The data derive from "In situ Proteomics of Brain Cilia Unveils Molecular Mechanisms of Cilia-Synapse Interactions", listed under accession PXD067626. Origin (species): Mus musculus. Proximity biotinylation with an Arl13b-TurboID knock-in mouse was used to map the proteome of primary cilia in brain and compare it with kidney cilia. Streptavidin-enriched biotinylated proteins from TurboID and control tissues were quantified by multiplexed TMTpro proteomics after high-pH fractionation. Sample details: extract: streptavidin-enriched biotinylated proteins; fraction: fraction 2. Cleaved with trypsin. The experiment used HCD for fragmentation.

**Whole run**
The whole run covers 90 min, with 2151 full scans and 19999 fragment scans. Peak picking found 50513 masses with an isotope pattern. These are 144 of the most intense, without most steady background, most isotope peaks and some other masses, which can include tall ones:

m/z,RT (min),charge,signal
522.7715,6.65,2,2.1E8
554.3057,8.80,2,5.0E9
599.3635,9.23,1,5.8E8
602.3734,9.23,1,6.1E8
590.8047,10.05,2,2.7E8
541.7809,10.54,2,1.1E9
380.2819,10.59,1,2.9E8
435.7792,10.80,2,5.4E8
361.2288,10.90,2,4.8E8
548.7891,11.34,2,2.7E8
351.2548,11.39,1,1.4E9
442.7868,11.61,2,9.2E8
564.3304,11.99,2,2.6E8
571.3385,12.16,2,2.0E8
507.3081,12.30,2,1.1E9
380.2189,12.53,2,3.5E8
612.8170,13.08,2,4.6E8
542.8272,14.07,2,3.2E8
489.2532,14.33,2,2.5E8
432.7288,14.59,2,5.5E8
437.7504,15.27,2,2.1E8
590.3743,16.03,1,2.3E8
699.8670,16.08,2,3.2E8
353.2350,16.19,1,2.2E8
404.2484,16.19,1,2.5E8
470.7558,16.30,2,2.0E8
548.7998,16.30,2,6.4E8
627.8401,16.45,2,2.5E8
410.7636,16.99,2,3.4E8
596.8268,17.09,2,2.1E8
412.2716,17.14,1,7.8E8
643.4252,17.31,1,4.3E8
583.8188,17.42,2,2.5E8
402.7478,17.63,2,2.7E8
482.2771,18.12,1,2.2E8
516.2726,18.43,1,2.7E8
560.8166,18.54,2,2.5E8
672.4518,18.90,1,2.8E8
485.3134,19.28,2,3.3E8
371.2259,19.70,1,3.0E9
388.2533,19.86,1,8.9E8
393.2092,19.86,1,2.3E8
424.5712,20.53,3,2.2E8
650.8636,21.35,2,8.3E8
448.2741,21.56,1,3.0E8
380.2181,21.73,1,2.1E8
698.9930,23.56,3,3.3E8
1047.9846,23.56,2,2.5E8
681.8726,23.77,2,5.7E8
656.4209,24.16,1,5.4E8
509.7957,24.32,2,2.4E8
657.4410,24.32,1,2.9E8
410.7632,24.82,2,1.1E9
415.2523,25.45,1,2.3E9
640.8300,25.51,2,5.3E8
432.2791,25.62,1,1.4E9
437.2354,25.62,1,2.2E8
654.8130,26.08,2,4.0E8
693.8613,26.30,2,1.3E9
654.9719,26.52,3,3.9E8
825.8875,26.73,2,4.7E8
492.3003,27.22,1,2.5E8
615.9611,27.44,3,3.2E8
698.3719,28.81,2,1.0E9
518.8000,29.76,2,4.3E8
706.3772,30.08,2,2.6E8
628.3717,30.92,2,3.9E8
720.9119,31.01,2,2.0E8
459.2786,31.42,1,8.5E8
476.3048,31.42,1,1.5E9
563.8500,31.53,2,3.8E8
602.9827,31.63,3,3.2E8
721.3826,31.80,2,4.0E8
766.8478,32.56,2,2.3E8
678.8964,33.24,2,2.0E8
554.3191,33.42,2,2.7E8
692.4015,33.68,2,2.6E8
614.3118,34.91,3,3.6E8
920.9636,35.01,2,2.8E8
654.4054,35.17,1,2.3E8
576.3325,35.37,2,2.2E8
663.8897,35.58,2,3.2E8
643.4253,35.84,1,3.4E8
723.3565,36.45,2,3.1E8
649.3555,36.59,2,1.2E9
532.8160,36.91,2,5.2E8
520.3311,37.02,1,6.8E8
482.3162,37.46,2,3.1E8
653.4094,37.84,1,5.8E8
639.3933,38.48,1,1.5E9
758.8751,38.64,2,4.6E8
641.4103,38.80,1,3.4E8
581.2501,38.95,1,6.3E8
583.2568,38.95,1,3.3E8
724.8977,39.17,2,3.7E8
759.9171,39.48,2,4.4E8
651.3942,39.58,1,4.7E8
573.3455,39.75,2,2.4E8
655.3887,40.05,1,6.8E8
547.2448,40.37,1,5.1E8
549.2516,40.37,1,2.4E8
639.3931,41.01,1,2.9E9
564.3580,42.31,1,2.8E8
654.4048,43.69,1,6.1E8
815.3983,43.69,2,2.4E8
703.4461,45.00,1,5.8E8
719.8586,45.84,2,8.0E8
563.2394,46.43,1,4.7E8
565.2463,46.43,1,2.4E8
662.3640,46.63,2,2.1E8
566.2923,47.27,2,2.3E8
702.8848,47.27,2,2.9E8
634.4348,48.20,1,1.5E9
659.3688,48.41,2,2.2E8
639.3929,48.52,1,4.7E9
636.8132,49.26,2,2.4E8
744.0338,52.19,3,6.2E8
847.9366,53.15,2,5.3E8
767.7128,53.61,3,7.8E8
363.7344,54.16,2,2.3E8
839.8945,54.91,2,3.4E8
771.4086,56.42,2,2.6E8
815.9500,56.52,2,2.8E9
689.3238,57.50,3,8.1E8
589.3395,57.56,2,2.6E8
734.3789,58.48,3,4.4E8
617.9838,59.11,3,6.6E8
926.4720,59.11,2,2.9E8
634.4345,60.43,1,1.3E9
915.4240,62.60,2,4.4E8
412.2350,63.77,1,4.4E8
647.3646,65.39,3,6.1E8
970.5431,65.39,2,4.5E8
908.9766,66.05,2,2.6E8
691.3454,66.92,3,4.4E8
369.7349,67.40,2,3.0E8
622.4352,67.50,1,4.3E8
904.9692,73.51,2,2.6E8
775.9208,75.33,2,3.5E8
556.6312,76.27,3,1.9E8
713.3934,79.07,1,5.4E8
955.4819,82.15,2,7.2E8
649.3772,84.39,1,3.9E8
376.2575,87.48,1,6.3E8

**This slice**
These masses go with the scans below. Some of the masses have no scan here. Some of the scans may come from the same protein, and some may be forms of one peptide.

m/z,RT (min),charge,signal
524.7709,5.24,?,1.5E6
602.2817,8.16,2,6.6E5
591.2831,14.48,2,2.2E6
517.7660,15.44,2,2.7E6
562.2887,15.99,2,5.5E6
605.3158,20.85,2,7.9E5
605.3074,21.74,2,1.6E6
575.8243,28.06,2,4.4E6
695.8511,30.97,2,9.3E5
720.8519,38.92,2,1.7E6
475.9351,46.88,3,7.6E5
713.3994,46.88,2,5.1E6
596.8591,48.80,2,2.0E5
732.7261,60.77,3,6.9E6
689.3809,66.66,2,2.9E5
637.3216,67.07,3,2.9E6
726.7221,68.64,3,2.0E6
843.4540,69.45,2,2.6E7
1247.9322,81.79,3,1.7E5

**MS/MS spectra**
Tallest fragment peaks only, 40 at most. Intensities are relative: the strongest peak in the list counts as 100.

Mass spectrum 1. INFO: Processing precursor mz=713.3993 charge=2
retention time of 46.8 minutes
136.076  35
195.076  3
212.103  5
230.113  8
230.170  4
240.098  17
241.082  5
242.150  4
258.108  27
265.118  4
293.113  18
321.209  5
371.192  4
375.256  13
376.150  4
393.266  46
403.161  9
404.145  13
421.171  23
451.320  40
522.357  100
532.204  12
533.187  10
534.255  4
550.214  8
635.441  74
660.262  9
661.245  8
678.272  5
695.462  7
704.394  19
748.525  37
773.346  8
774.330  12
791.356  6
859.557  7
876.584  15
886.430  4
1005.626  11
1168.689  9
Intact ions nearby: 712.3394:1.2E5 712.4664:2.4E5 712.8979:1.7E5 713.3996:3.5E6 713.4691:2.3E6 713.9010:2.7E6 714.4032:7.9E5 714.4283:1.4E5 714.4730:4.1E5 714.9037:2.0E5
Likeliest peptide: QEYEQLIAK(tmtpro) (secure)
From: Keratin, type I cytoskeletal 9 (KRT9, P35527, Homo sapiens) (or a close relative), a common contaminant
Peaks accounted for: {"522.36": "y(2)", "635.44": "y(3)", "451.32": "y(1)", "748.53": "y(4)", "136.08": "imm(Y)", "258.11": "b(2)", "421.17": "b(3)", "704.39": "precursor-H2O²⁺", "293.11": "EY internal", "240.10": "b(2)-H2O", "876.58": "y(5)", "404.15": "b(3)-NH3", "774.33": "b(6)-NH3", "532.20": "b(4)-H2O", "1005.63": "y(6)", "533.19": "b(4)-NH3", "1168.69": "y(7)", "403.16": "b(3)-H2O", "660.26": "b(5)-H2O", "661.25": "b(5)-NH3", "773.35": "b(6)-H2O", "550.21": "b(4)", "230.11": "a(2)", "859.56": "y(5)-NH3", "791.36": "b(6)", "241.08": "b(2)-NH3", "678.27": "b(5)", "534.26": "YEQL internal", "265.12": "EY-CO internal", "371.19": "EQL internal", "242.15": "QL internal", "886.43": "b(7)-H2O"}

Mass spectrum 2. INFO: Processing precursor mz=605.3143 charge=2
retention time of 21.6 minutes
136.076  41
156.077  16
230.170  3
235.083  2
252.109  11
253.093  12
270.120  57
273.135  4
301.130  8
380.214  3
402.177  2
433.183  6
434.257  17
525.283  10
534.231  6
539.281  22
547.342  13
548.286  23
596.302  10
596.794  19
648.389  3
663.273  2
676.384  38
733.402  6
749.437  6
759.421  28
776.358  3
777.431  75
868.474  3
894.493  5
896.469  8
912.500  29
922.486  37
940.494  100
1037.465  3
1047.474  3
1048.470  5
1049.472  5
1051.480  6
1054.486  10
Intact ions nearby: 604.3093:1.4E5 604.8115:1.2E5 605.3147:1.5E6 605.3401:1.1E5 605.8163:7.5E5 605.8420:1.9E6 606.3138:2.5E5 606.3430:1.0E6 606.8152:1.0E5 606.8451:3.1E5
Likeliest peptide: (tmtpro)-EIETYHN (probable)
From: Keratin, type I cytoskeletal 9 (KRT9, P35527, Homo sapiens) (or a close relative), a common contaminant
Peaks accounted for: {"940.49": "b(5)", "777.43": "b(4)", "270.12": "y(2)", "136.08": "imm(Y)", "676.38": "b(3)", "922.49": "b(5)-H2O", "912.50": "a(5)", "759.42": "b(4)-H2O", "539.28": "b(6)²⁺", "596.79": "precursor-NH3²⁺", "434.26": "b(1)", "547.34": "b(2)", "253.09": "y(2)-NH3", "252.11": "y(2)-H2O", "596.30": "precursor-H2O²⁺", "301.13": "YH internal", "534.23": "y(4)", "433.18": "y(3)", "749.44": "a(4)", "273.14": "YH-CO internal", "648.39": "a(3)", "776.36": "y(6)", "663.27": "y(5)", "402.18": "TYH internal"}

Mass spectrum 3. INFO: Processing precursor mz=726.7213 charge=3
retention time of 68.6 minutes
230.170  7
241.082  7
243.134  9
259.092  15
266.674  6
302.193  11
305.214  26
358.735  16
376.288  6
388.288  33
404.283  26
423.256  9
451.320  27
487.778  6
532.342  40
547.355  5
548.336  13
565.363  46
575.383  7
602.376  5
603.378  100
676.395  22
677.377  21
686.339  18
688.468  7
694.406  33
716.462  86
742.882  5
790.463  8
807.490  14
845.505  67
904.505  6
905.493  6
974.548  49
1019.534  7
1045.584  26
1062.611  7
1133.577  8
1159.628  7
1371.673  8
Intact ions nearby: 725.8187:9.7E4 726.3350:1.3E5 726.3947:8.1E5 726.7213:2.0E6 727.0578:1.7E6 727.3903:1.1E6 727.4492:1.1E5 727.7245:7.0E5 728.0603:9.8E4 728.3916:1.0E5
Likeliest peptide: (tmtpro)-VQALEEANN(-nh3)DLENK(tmtpro) (favoured)
From: Keratin, type I cytoskeletal 9 (KRT9, P35527, Homo sapiens) (or a close relative), a common contaminant, if the peptide is right
Peaks accounted for: {"603.38": "b(3)", "716.46": "b(4)", "845.51": "b(5)", "974.55": "b(6)", "565.36": "y(2)", "532.34": "b(2)", "694.41": "y(3)", "451.32": "y(1)", "305.21": "whole tag", "404.28": "b(1)", "1045.58": "b(7)", "676.40": "y(3)-H2O", "677.38": "y(3)-NH3", "259.09": "EE internal", "807.49": "y(4)", "548.34": "y(2)-NH3", "243.13": "LE internal", "790.46": "y(4)-NH3", "1133.58": "y(7)", "1371.67": "b(10)", "1159.63": "b(8)", "1019.53": "y(6)", "688.47": "a(4)", "575.38": "a(3)", "241.08": "EE-H2O internal", "904.51": "y(5)-H2O", "376.29": "a(1)", "905.49": "y(5)-NH3", "547.36": "y(2)-H2O"}

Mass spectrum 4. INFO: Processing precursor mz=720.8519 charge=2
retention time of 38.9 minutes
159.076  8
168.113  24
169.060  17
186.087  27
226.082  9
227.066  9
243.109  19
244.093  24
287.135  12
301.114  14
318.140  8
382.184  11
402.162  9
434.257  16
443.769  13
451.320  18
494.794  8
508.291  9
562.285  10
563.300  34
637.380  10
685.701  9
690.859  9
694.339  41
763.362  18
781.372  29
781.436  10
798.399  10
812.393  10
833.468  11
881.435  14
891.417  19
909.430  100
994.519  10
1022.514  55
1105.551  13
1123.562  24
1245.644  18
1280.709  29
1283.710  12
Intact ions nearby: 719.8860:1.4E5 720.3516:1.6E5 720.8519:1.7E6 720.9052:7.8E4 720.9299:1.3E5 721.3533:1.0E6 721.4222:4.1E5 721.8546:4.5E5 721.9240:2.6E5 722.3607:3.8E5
Likeliest peptide: (tmtpro)-EEMSQLTGQN (secure)
From: Keratin, type I cytoskeletal 9 (KRT9, P35527, Homo sapiens) (or a close relative), a common contaminant
Peaks accounted for: {"909.43": "b(5)", "1022.51": "b(6)", "694.34": "b(3)", "563.30": "b(2)", "781.37": "b(4)", "186.09": "GQ internal", "1123.56": "b(7)", "244.09": "y(2)-NH3", "243.11": "y(2)-H2O", "891.42": "b(5)-H2O", "763.36": "b(4)-H2O", "434.26": "b(1)", "301.11": "y(3)-NH3", "881.44": "a(5)", "1105.55": "b(7)-H2O", "287.14": "TGQ internal", "994.52": "a(6)", "402.16": "y(4)-NH3", "318.14": "y(3)", "159.08": "TG internal"}

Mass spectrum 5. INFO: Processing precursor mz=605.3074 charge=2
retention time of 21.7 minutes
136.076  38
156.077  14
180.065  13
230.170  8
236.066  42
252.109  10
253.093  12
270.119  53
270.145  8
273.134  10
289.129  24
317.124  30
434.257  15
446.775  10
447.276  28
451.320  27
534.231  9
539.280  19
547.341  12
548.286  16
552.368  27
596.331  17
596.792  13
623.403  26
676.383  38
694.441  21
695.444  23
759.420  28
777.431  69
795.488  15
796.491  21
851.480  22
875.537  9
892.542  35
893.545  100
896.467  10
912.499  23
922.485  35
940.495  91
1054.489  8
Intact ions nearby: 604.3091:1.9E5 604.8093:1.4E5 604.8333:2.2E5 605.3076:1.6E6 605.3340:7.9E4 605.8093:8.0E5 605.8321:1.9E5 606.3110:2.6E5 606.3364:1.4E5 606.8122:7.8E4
Same precursor as scan 2 and at about the same time. Recurring here: that scan's b(1), b(2), b(3), b(4), b(5), b(6)²⁺, y(2) and y(4).
Likeliest peptide: (tmtpro)-EIETYHN (secure)
From: Keratin, type I cytoskeletal 9 (KRT9, P35527, Homo sapiens) (or a close relative), a common contaminant
Peaks accounted for: {"940.50": "b(5)", "777.43": "b(4)", "270.12": "y(2)", "136.08": "imm(Y)", "676.38": "b(3)", "922.49": "b(5)-H2O", "759.42": "b(4)-H2O", "912.50": "a(5)", "539.28": "b(6)²⁺", "434.26": "b(1)", "596.79": "precursor-NH3²⁺", "253.09": "y(2)-NH3", "547.34": "b(2)", "252.11": "y(2)-H2O", "534.23": "y(4)"}

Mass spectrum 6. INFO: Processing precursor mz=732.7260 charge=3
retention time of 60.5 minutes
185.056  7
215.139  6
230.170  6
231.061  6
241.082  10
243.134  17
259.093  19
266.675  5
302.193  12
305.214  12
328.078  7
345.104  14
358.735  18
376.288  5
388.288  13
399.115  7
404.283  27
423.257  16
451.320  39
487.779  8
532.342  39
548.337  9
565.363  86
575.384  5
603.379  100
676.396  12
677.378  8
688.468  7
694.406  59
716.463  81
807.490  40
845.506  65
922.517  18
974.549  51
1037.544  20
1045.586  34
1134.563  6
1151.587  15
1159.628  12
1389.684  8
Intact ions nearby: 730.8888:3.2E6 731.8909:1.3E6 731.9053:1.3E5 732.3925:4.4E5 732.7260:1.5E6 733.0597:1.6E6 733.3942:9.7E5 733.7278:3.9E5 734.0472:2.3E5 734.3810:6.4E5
Likeliest peptide: (tmtpro)-VQALEEANN(deam)DLENK(tmtpro) (secure)
From: Keratin, type I cytoskeletal 9 (KRT9, P35527, Homo sapiens) (or a close relative), a common contaminant
Peaks accounted for: {"603.38": "b(3)", "565.36": "y(2)", "716.46": "b(4)", "845.51": "b(5)", "694.41": "y(3)", "974.55": "b(6)", "807.49": "y(4)", "532.34": "b(2)", "451.32": "y(1)", "1045.59": "b(7)", "404.28": "b(1)", "1037.54": "y(6)", "259.09": "EE internal", "922.52": "y(5)", "243.13": "LE internal", "1151.59": "y(7)", "345.10": "NN(deam)D internal", "305.21": "whole tag", "1159.63": "b(8)", "676.40": "y(3)-H2O", "241.08": "EE-H2O internal", "548.34": "y(2)-NH3", "1389.68": "b(10)", "677.38": "y(3)-NH3", "688.47": "a(4)", "215.14": "LE-CO internal", "1134.56": "y(7)-NH3", "231.06": "N(deam)D internal", "376.29": "a(1)", "575.38": "a(3)"}

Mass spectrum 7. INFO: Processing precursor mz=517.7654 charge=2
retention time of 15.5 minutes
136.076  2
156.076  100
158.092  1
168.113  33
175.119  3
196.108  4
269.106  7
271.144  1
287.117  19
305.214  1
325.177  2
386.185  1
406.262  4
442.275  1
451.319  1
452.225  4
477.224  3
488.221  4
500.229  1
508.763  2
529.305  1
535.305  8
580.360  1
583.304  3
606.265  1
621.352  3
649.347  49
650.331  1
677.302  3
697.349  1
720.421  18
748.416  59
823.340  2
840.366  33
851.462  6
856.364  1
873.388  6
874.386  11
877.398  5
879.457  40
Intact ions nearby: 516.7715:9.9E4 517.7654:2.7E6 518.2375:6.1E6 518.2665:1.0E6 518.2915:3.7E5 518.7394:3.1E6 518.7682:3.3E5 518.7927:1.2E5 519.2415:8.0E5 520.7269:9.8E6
Likeliest peptide: no reliable match

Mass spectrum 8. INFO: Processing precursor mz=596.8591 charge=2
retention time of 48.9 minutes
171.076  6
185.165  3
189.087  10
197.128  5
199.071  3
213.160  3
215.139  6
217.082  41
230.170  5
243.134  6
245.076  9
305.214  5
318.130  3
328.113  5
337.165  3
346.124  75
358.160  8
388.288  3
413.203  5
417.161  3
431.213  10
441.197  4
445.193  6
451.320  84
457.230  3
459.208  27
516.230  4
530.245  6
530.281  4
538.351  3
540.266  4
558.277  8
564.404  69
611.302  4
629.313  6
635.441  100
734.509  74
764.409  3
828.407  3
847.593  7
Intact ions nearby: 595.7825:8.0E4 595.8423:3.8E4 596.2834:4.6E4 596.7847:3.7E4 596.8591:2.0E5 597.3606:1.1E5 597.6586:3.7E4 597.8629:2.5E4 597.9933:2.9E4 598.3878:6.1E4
Likeliest peptide: TDEIVALK(tmtpro) (secure)
From: Cyclin-dependent kinase 11B (Cdk11b, P24788) (or a close relative)
Peaks accounted for: {"635.44": "y(3)", "451.32": "y(1)", "346.12": "b(3)", "734.51": "y(4)", "564.40": "y(2)", "217.08": "b(2)", "459.21": "b(4)", "431.21": "a(4)", "189.09": "a(2)", "245.08": "DE internal", "358.16": "DEI internal", "558.28": "b(5)", "847.59": "y(5)", "629.31": "b(6)", "215.14": "EI-CO internal", "243.13": "EI internal", "328.11": "b(3)-H2O", "305.21": "whole tag", "441.20": "b(4)-H2O", "611.30": "b(6)-H2O", "530.28": "a(5)", "540.27": "b(5)-H2O", "318.13": "a(3)", "199.07": "b(2)-H2O", "457.23": "DEIV internal", "185.17": "IV-CO internal", "213.16": "IV internal"}

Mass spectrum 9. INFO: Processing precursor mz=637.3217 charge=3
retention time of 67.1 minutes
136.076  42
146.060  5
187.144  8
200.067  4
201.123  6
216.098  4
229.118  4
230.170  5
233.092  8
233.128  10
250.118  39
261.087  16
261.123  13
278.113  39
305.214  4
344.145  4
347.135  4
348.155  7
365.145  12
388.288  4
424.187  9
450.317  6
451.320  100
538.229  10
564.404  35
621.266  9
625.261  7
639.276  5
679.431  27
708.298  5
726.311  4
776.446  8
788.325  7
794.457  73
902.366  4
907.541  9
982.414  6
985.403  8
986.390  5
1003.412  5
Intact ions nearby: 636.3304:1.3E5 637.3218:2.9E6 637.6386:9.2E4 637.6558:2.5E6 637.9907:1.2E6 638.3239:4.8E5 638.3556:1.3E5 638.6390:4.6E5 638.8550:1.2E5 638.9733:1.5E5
Likeliest peptide: NYSPYYNTIDDLK(tmtpro) (secure)
From: Keratin, type I cytoskeletal 9 (KRT9, P35527, Homo sapiens) (or a close relative), a common contaminant
Peaks accounted for: {"451.32": "y(1)", "794.46": "y(4)", "136.08": "imm(Y)", "250.12": "a(2)", "278.11": "b(2)", "564.40": "y(2)", "679.43": "y(3)", "261.09": "b(2)-NH3", "261.12": "PY internal", "365.15": "b(3)", "233.13": "PY-CO internal", "538.23": "PYYN internal", "424.19": "PYY internal", "907.54": "y(5)", "776.45": "y(4)-H2O", "985.40": "b(8)-H2O", "625.26": "b(5)", "788.33": "b(6)", "348.16": "YSP internal", "201.12": "ID-CO internal", "1003.41": "b(8)", "639.28": "PYYNT internal", "986.39": "b(8)-NH3", "305.21": "whole tag", "347.14": "b(3)-H2O", "902.37": "b(7)", "344.15": "IDD internal", "216.10": "NT internal", "229.12": "ID internal"}

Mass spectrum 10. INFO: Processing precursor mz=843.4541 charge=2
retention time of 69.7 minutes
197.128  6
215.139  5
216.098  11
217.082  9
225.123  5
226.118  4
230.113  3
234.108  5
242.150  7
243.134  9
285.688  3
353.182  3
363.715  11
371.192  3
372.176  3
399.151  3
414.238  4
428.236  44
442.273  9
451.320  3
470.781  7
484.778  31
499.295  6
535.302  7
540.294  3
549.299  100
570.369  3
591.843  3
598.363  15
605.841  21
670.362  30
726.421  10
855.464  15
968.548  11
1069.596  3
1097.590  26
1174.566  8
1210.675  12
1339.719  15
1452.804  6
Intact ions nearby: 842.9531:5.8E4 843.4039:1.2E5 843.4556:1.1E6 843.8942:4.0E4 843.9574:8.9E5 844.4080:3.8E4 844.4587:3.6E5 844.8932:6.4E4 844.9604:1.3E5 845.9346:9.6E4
Likeliest peptide: (tmtpro)-HGVQELEIELQS (secure)
From: Keratin, type I cytoskeletal 9 (KRT9, P35527, Homo sapiens) (or a close relative), a common contaminant
Peaks accounted for: {"549.30": "b(7)²⁺", "484.78": "b(6)²⁺", "670.36": "b(9)²⁺", "1097.59": "b(7)", "605.84": "b(8)²⁺", "1339.72": "b(9)", "598.36": "b(3)", "855.46": "b(5)", "1210.68": "b(8)", "968.55": "b(6)", "216.10": "y(2)-H2O", "726.42": "b(4)", "243.13": "EL internal", "442.27": "b(1)", "217.08": "y(2)-NH3", "242.15": "LQ internal", "499.30": "b(2)", "1452.80": "b(10)", "225.12": "EL-H2O internal", "234.11": "y(2)", "215.14": "EL-CO internal", "570.37": "a(3)", "540.29": "b(7)-H2O²⁺", "353.18": "QEL-H2O internal", "372.18": "ELE internal", "1069.60": "a(7)", "371.19": "QEL internal"}

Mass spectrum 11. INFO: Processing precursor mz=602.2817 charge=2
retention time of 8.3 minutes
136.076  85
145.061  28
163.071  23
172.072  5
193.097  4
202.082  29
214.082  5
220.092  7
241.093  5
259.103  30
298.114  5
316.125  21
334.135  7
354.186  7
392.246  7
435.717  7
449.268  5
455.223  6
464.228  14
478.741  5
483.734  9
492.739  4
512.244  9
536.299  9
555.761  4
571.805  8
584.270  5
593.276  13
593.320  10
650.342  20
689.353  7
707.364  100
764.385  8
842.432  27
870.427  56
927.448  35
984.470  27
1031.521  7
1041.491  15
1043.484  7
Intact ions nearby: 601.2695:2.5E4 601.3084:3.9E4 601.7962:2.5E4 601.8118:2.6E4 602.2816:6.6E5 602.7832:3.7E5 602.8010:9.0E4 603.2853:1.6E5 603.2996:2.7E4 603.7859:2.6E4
Likeliest peptide: (tmtpro)-GGSGGSYGGGGS (probable)
From: Keratin, type I cytoskeletal 9 (KRT9, P35527, Homo sapiens) (or a close relative), a common contaminant
Peaks accounted for: {"707.36": "b(6)", "136.08": "imm(Y)", "870.43": "b(7)", "927.45": "b(8)", "259.10": "y(4)-H2O", "202.08": "y(3)-H2O", "145.06": "y(2)-H2O", "842.43": "a(7)", "984.47": "b(9)", "163.07": "y(2)", "316.13": "y(5)-H2O", "1041.49": "b(10)", "593.28": "precursor-H2O²⁺", "220.09": "y(3)", "334.14": "y(5)", "689.35": "b(6)-H2O", "172.07": "GGG internal"}

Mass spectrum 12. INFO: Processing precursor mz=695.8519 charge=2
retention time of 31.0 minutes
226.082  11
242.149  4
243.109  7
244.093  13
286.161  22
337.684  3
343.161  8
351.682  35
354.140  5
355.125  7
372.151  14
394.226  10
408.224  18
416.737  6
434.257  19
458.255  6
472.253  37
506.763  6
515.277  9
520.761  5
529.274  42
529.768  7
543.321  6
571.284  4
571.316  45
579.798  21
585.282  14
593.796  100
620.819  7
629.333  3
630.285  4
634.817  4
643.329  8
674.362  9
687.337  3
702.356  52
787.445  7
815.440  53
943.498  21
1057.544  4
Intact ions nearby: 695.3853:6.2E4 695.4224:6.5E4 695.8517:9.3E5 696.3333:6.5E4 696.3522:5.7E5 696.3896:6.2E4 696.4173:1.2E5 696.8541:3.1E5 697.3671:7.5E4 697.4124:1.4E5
Likeliest peptide: (tmtpro)-EHMIQNEVS (secure)
From: Serine/threonine-protein kinase DCLK1 (Dclk1, Q9JLM8)
Peaks accounted for: {"593.80": "b(7)²⁺", "815.44": "b(4)", "702.36": "b(3)", "571.32": "b(2)", "529.27": "b(6)²⁺", "472.25": "b(5)²⁺", "943.50": "b(5)", "434.26": "b(1)", "408.22": "b(4)²⁺", "585.28": "b(7)-NH3²⁺", "372.15": "QNE internal", "244.09": "NE internal", "226.08": "NE-H2O internal", "674.36": "a(3)", "343.16": "NEV internal", "643.33": "b(8)²⁺", "243.11": "QN internal", "787.45": "a(4)", "543.32": "a(2)", "354.14": "QNE-H2O internal", "520.76": "b(6)-NH3²⁺", "634.82": "b(8)-NH3²⁺", "242.15": "IQ internal", "1057.54": "b(6)", "687.34": "precursor-NH3²⁺"}

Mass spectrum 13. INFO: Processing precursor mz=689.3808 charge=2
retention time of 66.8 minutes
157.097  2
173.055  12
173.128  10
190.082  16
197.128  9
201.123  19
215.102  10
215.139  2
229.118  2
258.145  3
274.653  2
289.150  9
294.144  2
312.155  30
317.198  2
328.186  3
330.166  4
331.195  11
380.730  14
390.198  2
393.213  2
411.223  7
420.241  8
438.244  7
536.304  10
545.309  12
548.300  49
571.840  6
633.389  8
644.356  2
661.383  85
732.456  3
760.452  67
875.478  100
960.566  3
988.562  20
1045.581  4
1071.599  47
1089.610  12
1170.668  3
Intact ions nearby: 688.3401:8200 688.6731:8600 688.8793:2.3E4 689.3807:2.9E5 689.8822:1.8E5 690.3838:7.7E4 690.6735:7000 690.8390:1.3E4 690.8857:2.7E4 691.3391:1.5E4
Likeliest peptide: (tmtpro)-DQIVDLTVGN (secure)
From: Keratin, type I cytoskeletal 9 (KRT9, P35527, Homo sapiens) (or a close relative), a common contaminant
Peaks accounted for: {"875.48": "b(5)", "661.38": "b(3)", "760.45": "b(4)", "548.30": "b(2)", "1071.60": "b(7)-H2O", "312.16": "DLT-H2O internal", "988.56": "b(6)", "201.12": "TV internal", "190.08": "y(2)", "1089.61": "b(7)", "173.06": "y(2)-NH3", "173.13": "TV-CO internal", "215.10": "VD internal", "289.15": "y(3)", "197.13": "LT-H2O internal", "420.24": "b(1)", "633.39": "a(3)", "330.17": "DLT internal", "1170.67": "b(8)-H2O", "328.19": "IVD internal", "732.46": "a(4)", "258.15": "TVG internal", "960.57": "a(6)", "390.20": "y(4)", "229.12": "DL internal", "215.14": "LT internal", "157.10": "VG internal", "644.36": "b(3)-NH3"}

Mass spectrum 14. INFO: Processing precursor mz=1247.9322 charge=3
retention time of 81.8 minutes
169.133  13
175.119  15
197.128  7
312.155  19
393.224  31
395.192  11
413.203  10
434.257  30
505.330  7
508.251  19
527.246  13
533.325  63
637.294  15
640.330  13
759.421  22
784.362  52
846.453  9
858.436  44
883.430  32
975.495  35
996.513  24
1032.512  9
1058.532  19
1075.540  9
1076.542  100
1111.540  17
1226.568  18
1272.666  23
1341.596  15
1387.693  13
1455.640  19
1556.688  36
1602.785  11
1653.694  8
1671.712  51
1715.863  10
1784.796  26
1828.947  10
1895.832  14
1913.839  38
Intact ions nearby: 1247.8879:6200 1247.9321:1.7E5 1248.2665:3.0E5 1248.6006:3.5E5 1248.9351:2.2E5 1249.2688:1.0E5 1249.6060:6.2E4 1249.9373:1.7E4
Likeliest peptide: (tmtpro)-EVPESETPVDTNLIELDTNDDDIVFEDFAR (secure)
From: Beta-arrestin-1 (Arrb1, Q8BWG8)
Peaks accounted for: {"1076.54": "b(7)", "533.33": "b(2)", "784.36": "y(6)", "1671.71": "y(14)", "1913.84": "y(16)", "1556.69": "y(13)", "975.50": "b(6)", "883.43": "y(7)", "393.22": "y(3)", "434.26": "b(1)", "1784.80": "y(15)", "996.51": "y(8)", "1272.67": "b(9)", "759.42": "b(4)", "312.16": "PVD internal", "1455.64": "y(12)", "508.25": "y(4)", "1058.53": "b(7)-H2O", "1226.57": "y(10)", "1111.54": "y(9)", "175.12": "y(1)", "637.29": "y(5)", "1341.60": "y(11)", "1895.83": "y(16)-H2O", "1387.69": "b(10)", "640.33": "PVDTNL internal", "169.13": "VP-CO internal", "527.25": "PVDTN internal", "1602.79": "b(12)", "413.20": "VPES internal", "1715.86": "b(13)", "1828.95": "b(14)", "846.45": "b(5)", "1653.69": "y(14)-H2O", "197.13": "VP internal", "505.33": "a(2)"}

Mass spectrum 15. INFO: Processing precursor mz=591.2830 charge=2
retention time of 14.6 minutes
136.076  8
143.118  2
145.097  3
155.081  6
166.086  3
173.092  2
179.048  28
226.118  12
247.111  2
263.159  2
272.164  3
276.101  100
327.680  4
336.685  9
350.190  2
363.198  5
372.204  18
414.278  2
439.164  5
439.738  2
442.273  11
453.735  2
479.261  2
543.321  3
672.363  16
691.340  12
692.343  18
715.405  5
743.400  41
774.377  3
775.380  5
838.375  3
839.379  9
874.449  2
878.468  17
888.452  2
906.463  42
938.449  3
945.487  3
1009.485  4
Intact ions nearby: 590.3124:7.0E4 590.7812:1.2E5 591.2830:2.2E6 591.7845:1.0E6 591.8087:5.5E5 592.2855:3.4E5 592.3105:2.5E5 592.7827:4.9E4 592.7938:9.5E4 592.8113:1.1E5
Likeliest peptide: (tmtpro)-HTEAYPC(cam) (secure)
From: Disheveled-associated activator of morphogenesis 2 (Daam2, Q80U19)
Peaks accounted for: {"276.10": "y(2)", "906.46": "b(5)", "743.40": "b(4)", "179.05": "y(1)", "372.20": "b(4)²⁺", "878.47": "a(5)", "672.36": "b(3)", "442.27": "b(1)", "136.08": "imm(Y)", "363.20": "b(4)-H2O²⁺", "439.16": "y(3)", "715.41": "a(4)", "543.32": "b(2)", "414.28": "a(1)", "888.45": "b(5)-H2O", "453.74": "b(5)²⁺"}

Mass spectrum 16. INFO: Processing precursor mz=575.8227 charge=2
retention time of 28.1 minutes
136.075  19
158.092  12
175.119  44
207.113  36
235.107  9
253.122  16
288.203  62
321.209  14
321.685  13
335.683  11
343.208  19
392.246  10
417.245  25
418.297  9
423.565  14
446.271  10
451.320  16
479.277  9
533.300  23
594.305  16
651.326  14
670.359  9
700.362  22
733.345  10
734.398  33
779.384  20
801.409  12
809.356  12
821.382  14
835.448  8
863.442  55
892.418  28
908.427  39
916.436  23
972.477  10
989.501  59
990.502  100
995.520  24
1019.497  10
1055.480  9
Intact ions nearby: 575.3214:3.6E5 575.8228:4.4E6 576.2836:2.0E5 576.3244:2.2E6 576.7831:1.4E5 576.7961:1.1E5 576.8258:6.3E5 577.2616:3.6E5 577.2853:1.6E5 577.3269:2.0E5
Likeliest peptide: (tmtpro)-LSNDEIR (probable)
From: Disheveled-associated activator of morphogenesis 2 (Daam2, Q80U19)
Peaks accounted for: {"288.20": "y(2)", "863.44": "b(5)", "175.12": "y(1)", "734.40": "b(4)", "417.25": "y(3)", "158.09": "y(1)-NH3", "733.35": "y(6)", "418.30": "b(1)", "835.45": "a(5)"}

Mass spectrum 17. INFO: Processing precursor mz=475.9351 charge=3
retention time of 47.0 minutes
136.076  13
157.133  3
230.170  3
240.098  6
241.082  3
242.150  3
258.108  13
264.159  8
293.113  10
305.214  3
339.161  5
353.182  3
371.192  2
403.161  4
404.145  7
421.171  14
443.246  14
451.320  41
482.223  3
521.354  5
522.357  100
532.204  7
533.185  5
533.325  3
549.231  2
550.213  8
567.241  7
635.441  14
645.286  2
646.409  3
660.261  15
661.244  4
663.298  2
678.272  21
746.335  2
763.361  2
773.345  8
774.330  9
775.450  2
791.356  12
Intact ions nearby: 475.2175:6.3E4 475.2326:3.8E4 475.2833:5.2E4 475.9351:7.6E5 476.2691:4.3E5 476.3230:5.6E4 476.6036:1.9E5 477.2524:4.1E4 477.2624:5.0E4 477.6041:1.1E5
The same neutral mass as scan 1, at another charge and at about the same time. The peaks in common include scan 1's b(2), b(3), b(4), b(5), b(6), y(1), y(2) and y(3).
Likeliest peptide: QEYEQLIAK(tmtpro) (secure)
From: Keratin, type I cytoskeletal 9 (KRT9, P35527, Homo sapiens) (or a close relative), a common contaminant
Peaks accounted for: {"522.36": "y(2)", "451.32": "y(1)", "678.27": "b(5)", "660.26": "b(5)-H2O", "635.44": "y(3)", "421.17": "b(3)", "136.08": "imm(Y)", "258.11": "b(2)", "791.36": "b(6)", "293.11": "EY internal", "774.33": "b(6)-NH3", "773.35": "b(6)-H2O", "550.21": "b(4)", "532.20": "b(4)-H2O", "404.15": "b(3)-NH3", "240.10": "b(2)-H2O", "533.19": "b(4)-NH3", "403.16": "b(3)-H2O", "661.24": "b(5)-NH3", "241.08": "b(2)-NH3", "353.18": "EQL-H2O internal", "305.21": "whole tag", "242.15": "QL internal", "763.36": "a(6)", "371.19": "EQL internal"}

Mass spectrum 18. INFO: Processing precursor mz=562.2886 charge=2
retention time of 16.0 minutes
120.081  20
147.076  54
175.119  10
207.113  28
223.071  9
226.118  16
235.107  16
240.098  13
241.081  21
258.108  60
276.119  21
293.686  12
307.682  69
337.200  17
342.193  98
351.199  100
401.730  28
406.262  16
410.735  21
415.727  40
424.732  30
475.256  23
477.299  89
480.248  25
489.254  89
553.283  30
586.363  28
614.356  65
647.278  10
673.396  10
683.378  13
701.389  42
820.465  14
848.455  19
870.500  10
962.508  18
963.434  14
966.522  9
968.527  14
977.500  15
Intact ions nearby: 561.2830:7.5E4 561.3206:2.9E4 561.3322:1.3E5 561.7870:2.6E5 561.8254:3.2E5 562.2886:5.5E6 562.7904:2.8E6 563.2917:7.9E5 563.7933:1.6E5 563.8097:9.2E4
Likeliest peptide: (tmtpro)-TAHSFEQ (secure)
From: Serine/threonine-protein kinase DCLK1 (Dclk1, Q9JLM8) (or a close relative)
Peaks accounted for: {"351.20": "b(4)²⁺", "342.19": "b(4)-H2O²⁺", "477.30": "b(2)", "489.25": "b(6)²⁺", "614.36": "b(3)", "258.11": "y(2)-H2O", "147.08": "y(1)", "701.39": "b(4)", "415.73": "b(5)-H2O²⁺", "424.73": "b(5)²⁺", "553.28": "precursor-H2O²⁺", "586.36": "a(3)", "207.11": "SF-CO internal", "480.25": "b(6)-H2O²⁺", "276.12": "y(2)", "120.08": "imm(F)", "848.46": "b(5)", "235.11": "SF internal", "406.26": "b(1)", "977.50": "b(6)", "820.47": "a(5)", "683.38": "b(4)-H2O", "647.28": "y(5)", "673.40": "a(4)"}

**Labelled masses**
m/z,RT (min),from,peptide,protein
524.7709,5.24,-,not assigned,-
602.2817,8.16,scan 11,(tmtpro)-GGSGGSYGGGGS,"KRT9 of Homo sapiens (or a close relative), a contaminant"
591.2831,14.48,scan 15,(tmtpro)-HTEAYPC(cam),Daam2
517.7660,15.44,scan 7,not assigned,-
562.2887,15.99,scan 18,(tmtpro)-TAHSFEQ,Dclk1 (or a close relative)
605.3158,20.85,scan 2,(tmtpro)-EIETYHN,"KRT9 of Homo sapiens (or a close relative), a contaminant"
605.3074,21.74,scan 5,(tmtpro)-EIETYHN,"KRT9 of Homo sapiens (or a close relative), a contaminant"
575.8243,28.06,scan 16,(tmtpro)-LSNDEIR,Daam2
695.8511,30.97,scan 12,(tmtpro)-EHMIQNEVS,Dclk1
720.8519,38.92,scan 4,(tmtpro)-EEMSQLTGQN,"KRT9 of Homo sapiens (or a close relative), a contaminant"
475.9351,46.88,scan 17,QEYEQLIAK(tmtpro),"KRT9 of Homo sapiens (or a close relative), a contaminant"
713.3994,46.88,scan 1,QEYEQLIAK(tmtpro),"KRT9 of Homo sapiens (or a close relative), a contaminant"
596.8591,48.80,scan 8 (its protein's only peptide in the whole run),TDEIVALK(tmtpro),Cdk11b (or a close relative) (rests on one peptide)
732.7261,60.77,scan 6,(tmtpro)-VQALEEANN(deam)DLENK(tmtpro),"KRT9 of Homo sapiens (or a close relative), a contaminant"
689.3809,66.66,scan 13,(tmtpro)-DQIVDLTVGN,"KRT9 of Homo sapiens (or a close relative), a contaminant"
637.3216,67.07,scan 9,NYSPYYNTIDDLK(tmtpro),"KRT9 of Homo sapiens (or a close relative), a contaminant"
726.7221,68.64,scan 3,(tmtpro)-VQALEEANN(-nh3)DLENK(tmtpro) (uncertain),"KRT9 of Homo sapiens (or a close relative), a contaminant, if the peptide is right"
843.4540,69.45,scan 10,(tmtpro)-HGVQELEIELQS,"KRT9 of Homo sapiens (or a close relative), a contaminant"
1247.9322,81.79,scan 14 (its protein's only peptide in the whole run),(tmtpro)-EVPESETPVDTNLIELDTNDDDIVFEDFAR,Arrb1 (rests on one peptide)

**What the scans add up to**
- Scans 1, 2, 4, 5, 6, 9, 10, 11, 13 and 17: 8 peptides of Keratin, type I cytoskeletal 9 (KRT9, P35527, Homo sapiens), a common contaminant. These scans cover residues 171-184, 200-222, 294-303, 328-336, 375-386, 450-456 and 491-502 of its 623 residues. Scan 3 may belong here too.
- Scans 12 and 18: 2 peptides of Serine/threonine-protein kinase DCLK1 (Dclk1, Q9JLM8). These scans cover residues 209-215 and 446-454 of its 756 residues. 1 of the peptides could also come from a close relative.
- Scans 15 and 16: 2 peptides of Disheveled-associated activator of morphogenesis 2 (Daam2, Q80U19). These scans cover residues 369-375 and 738-744 of its 1115 residues.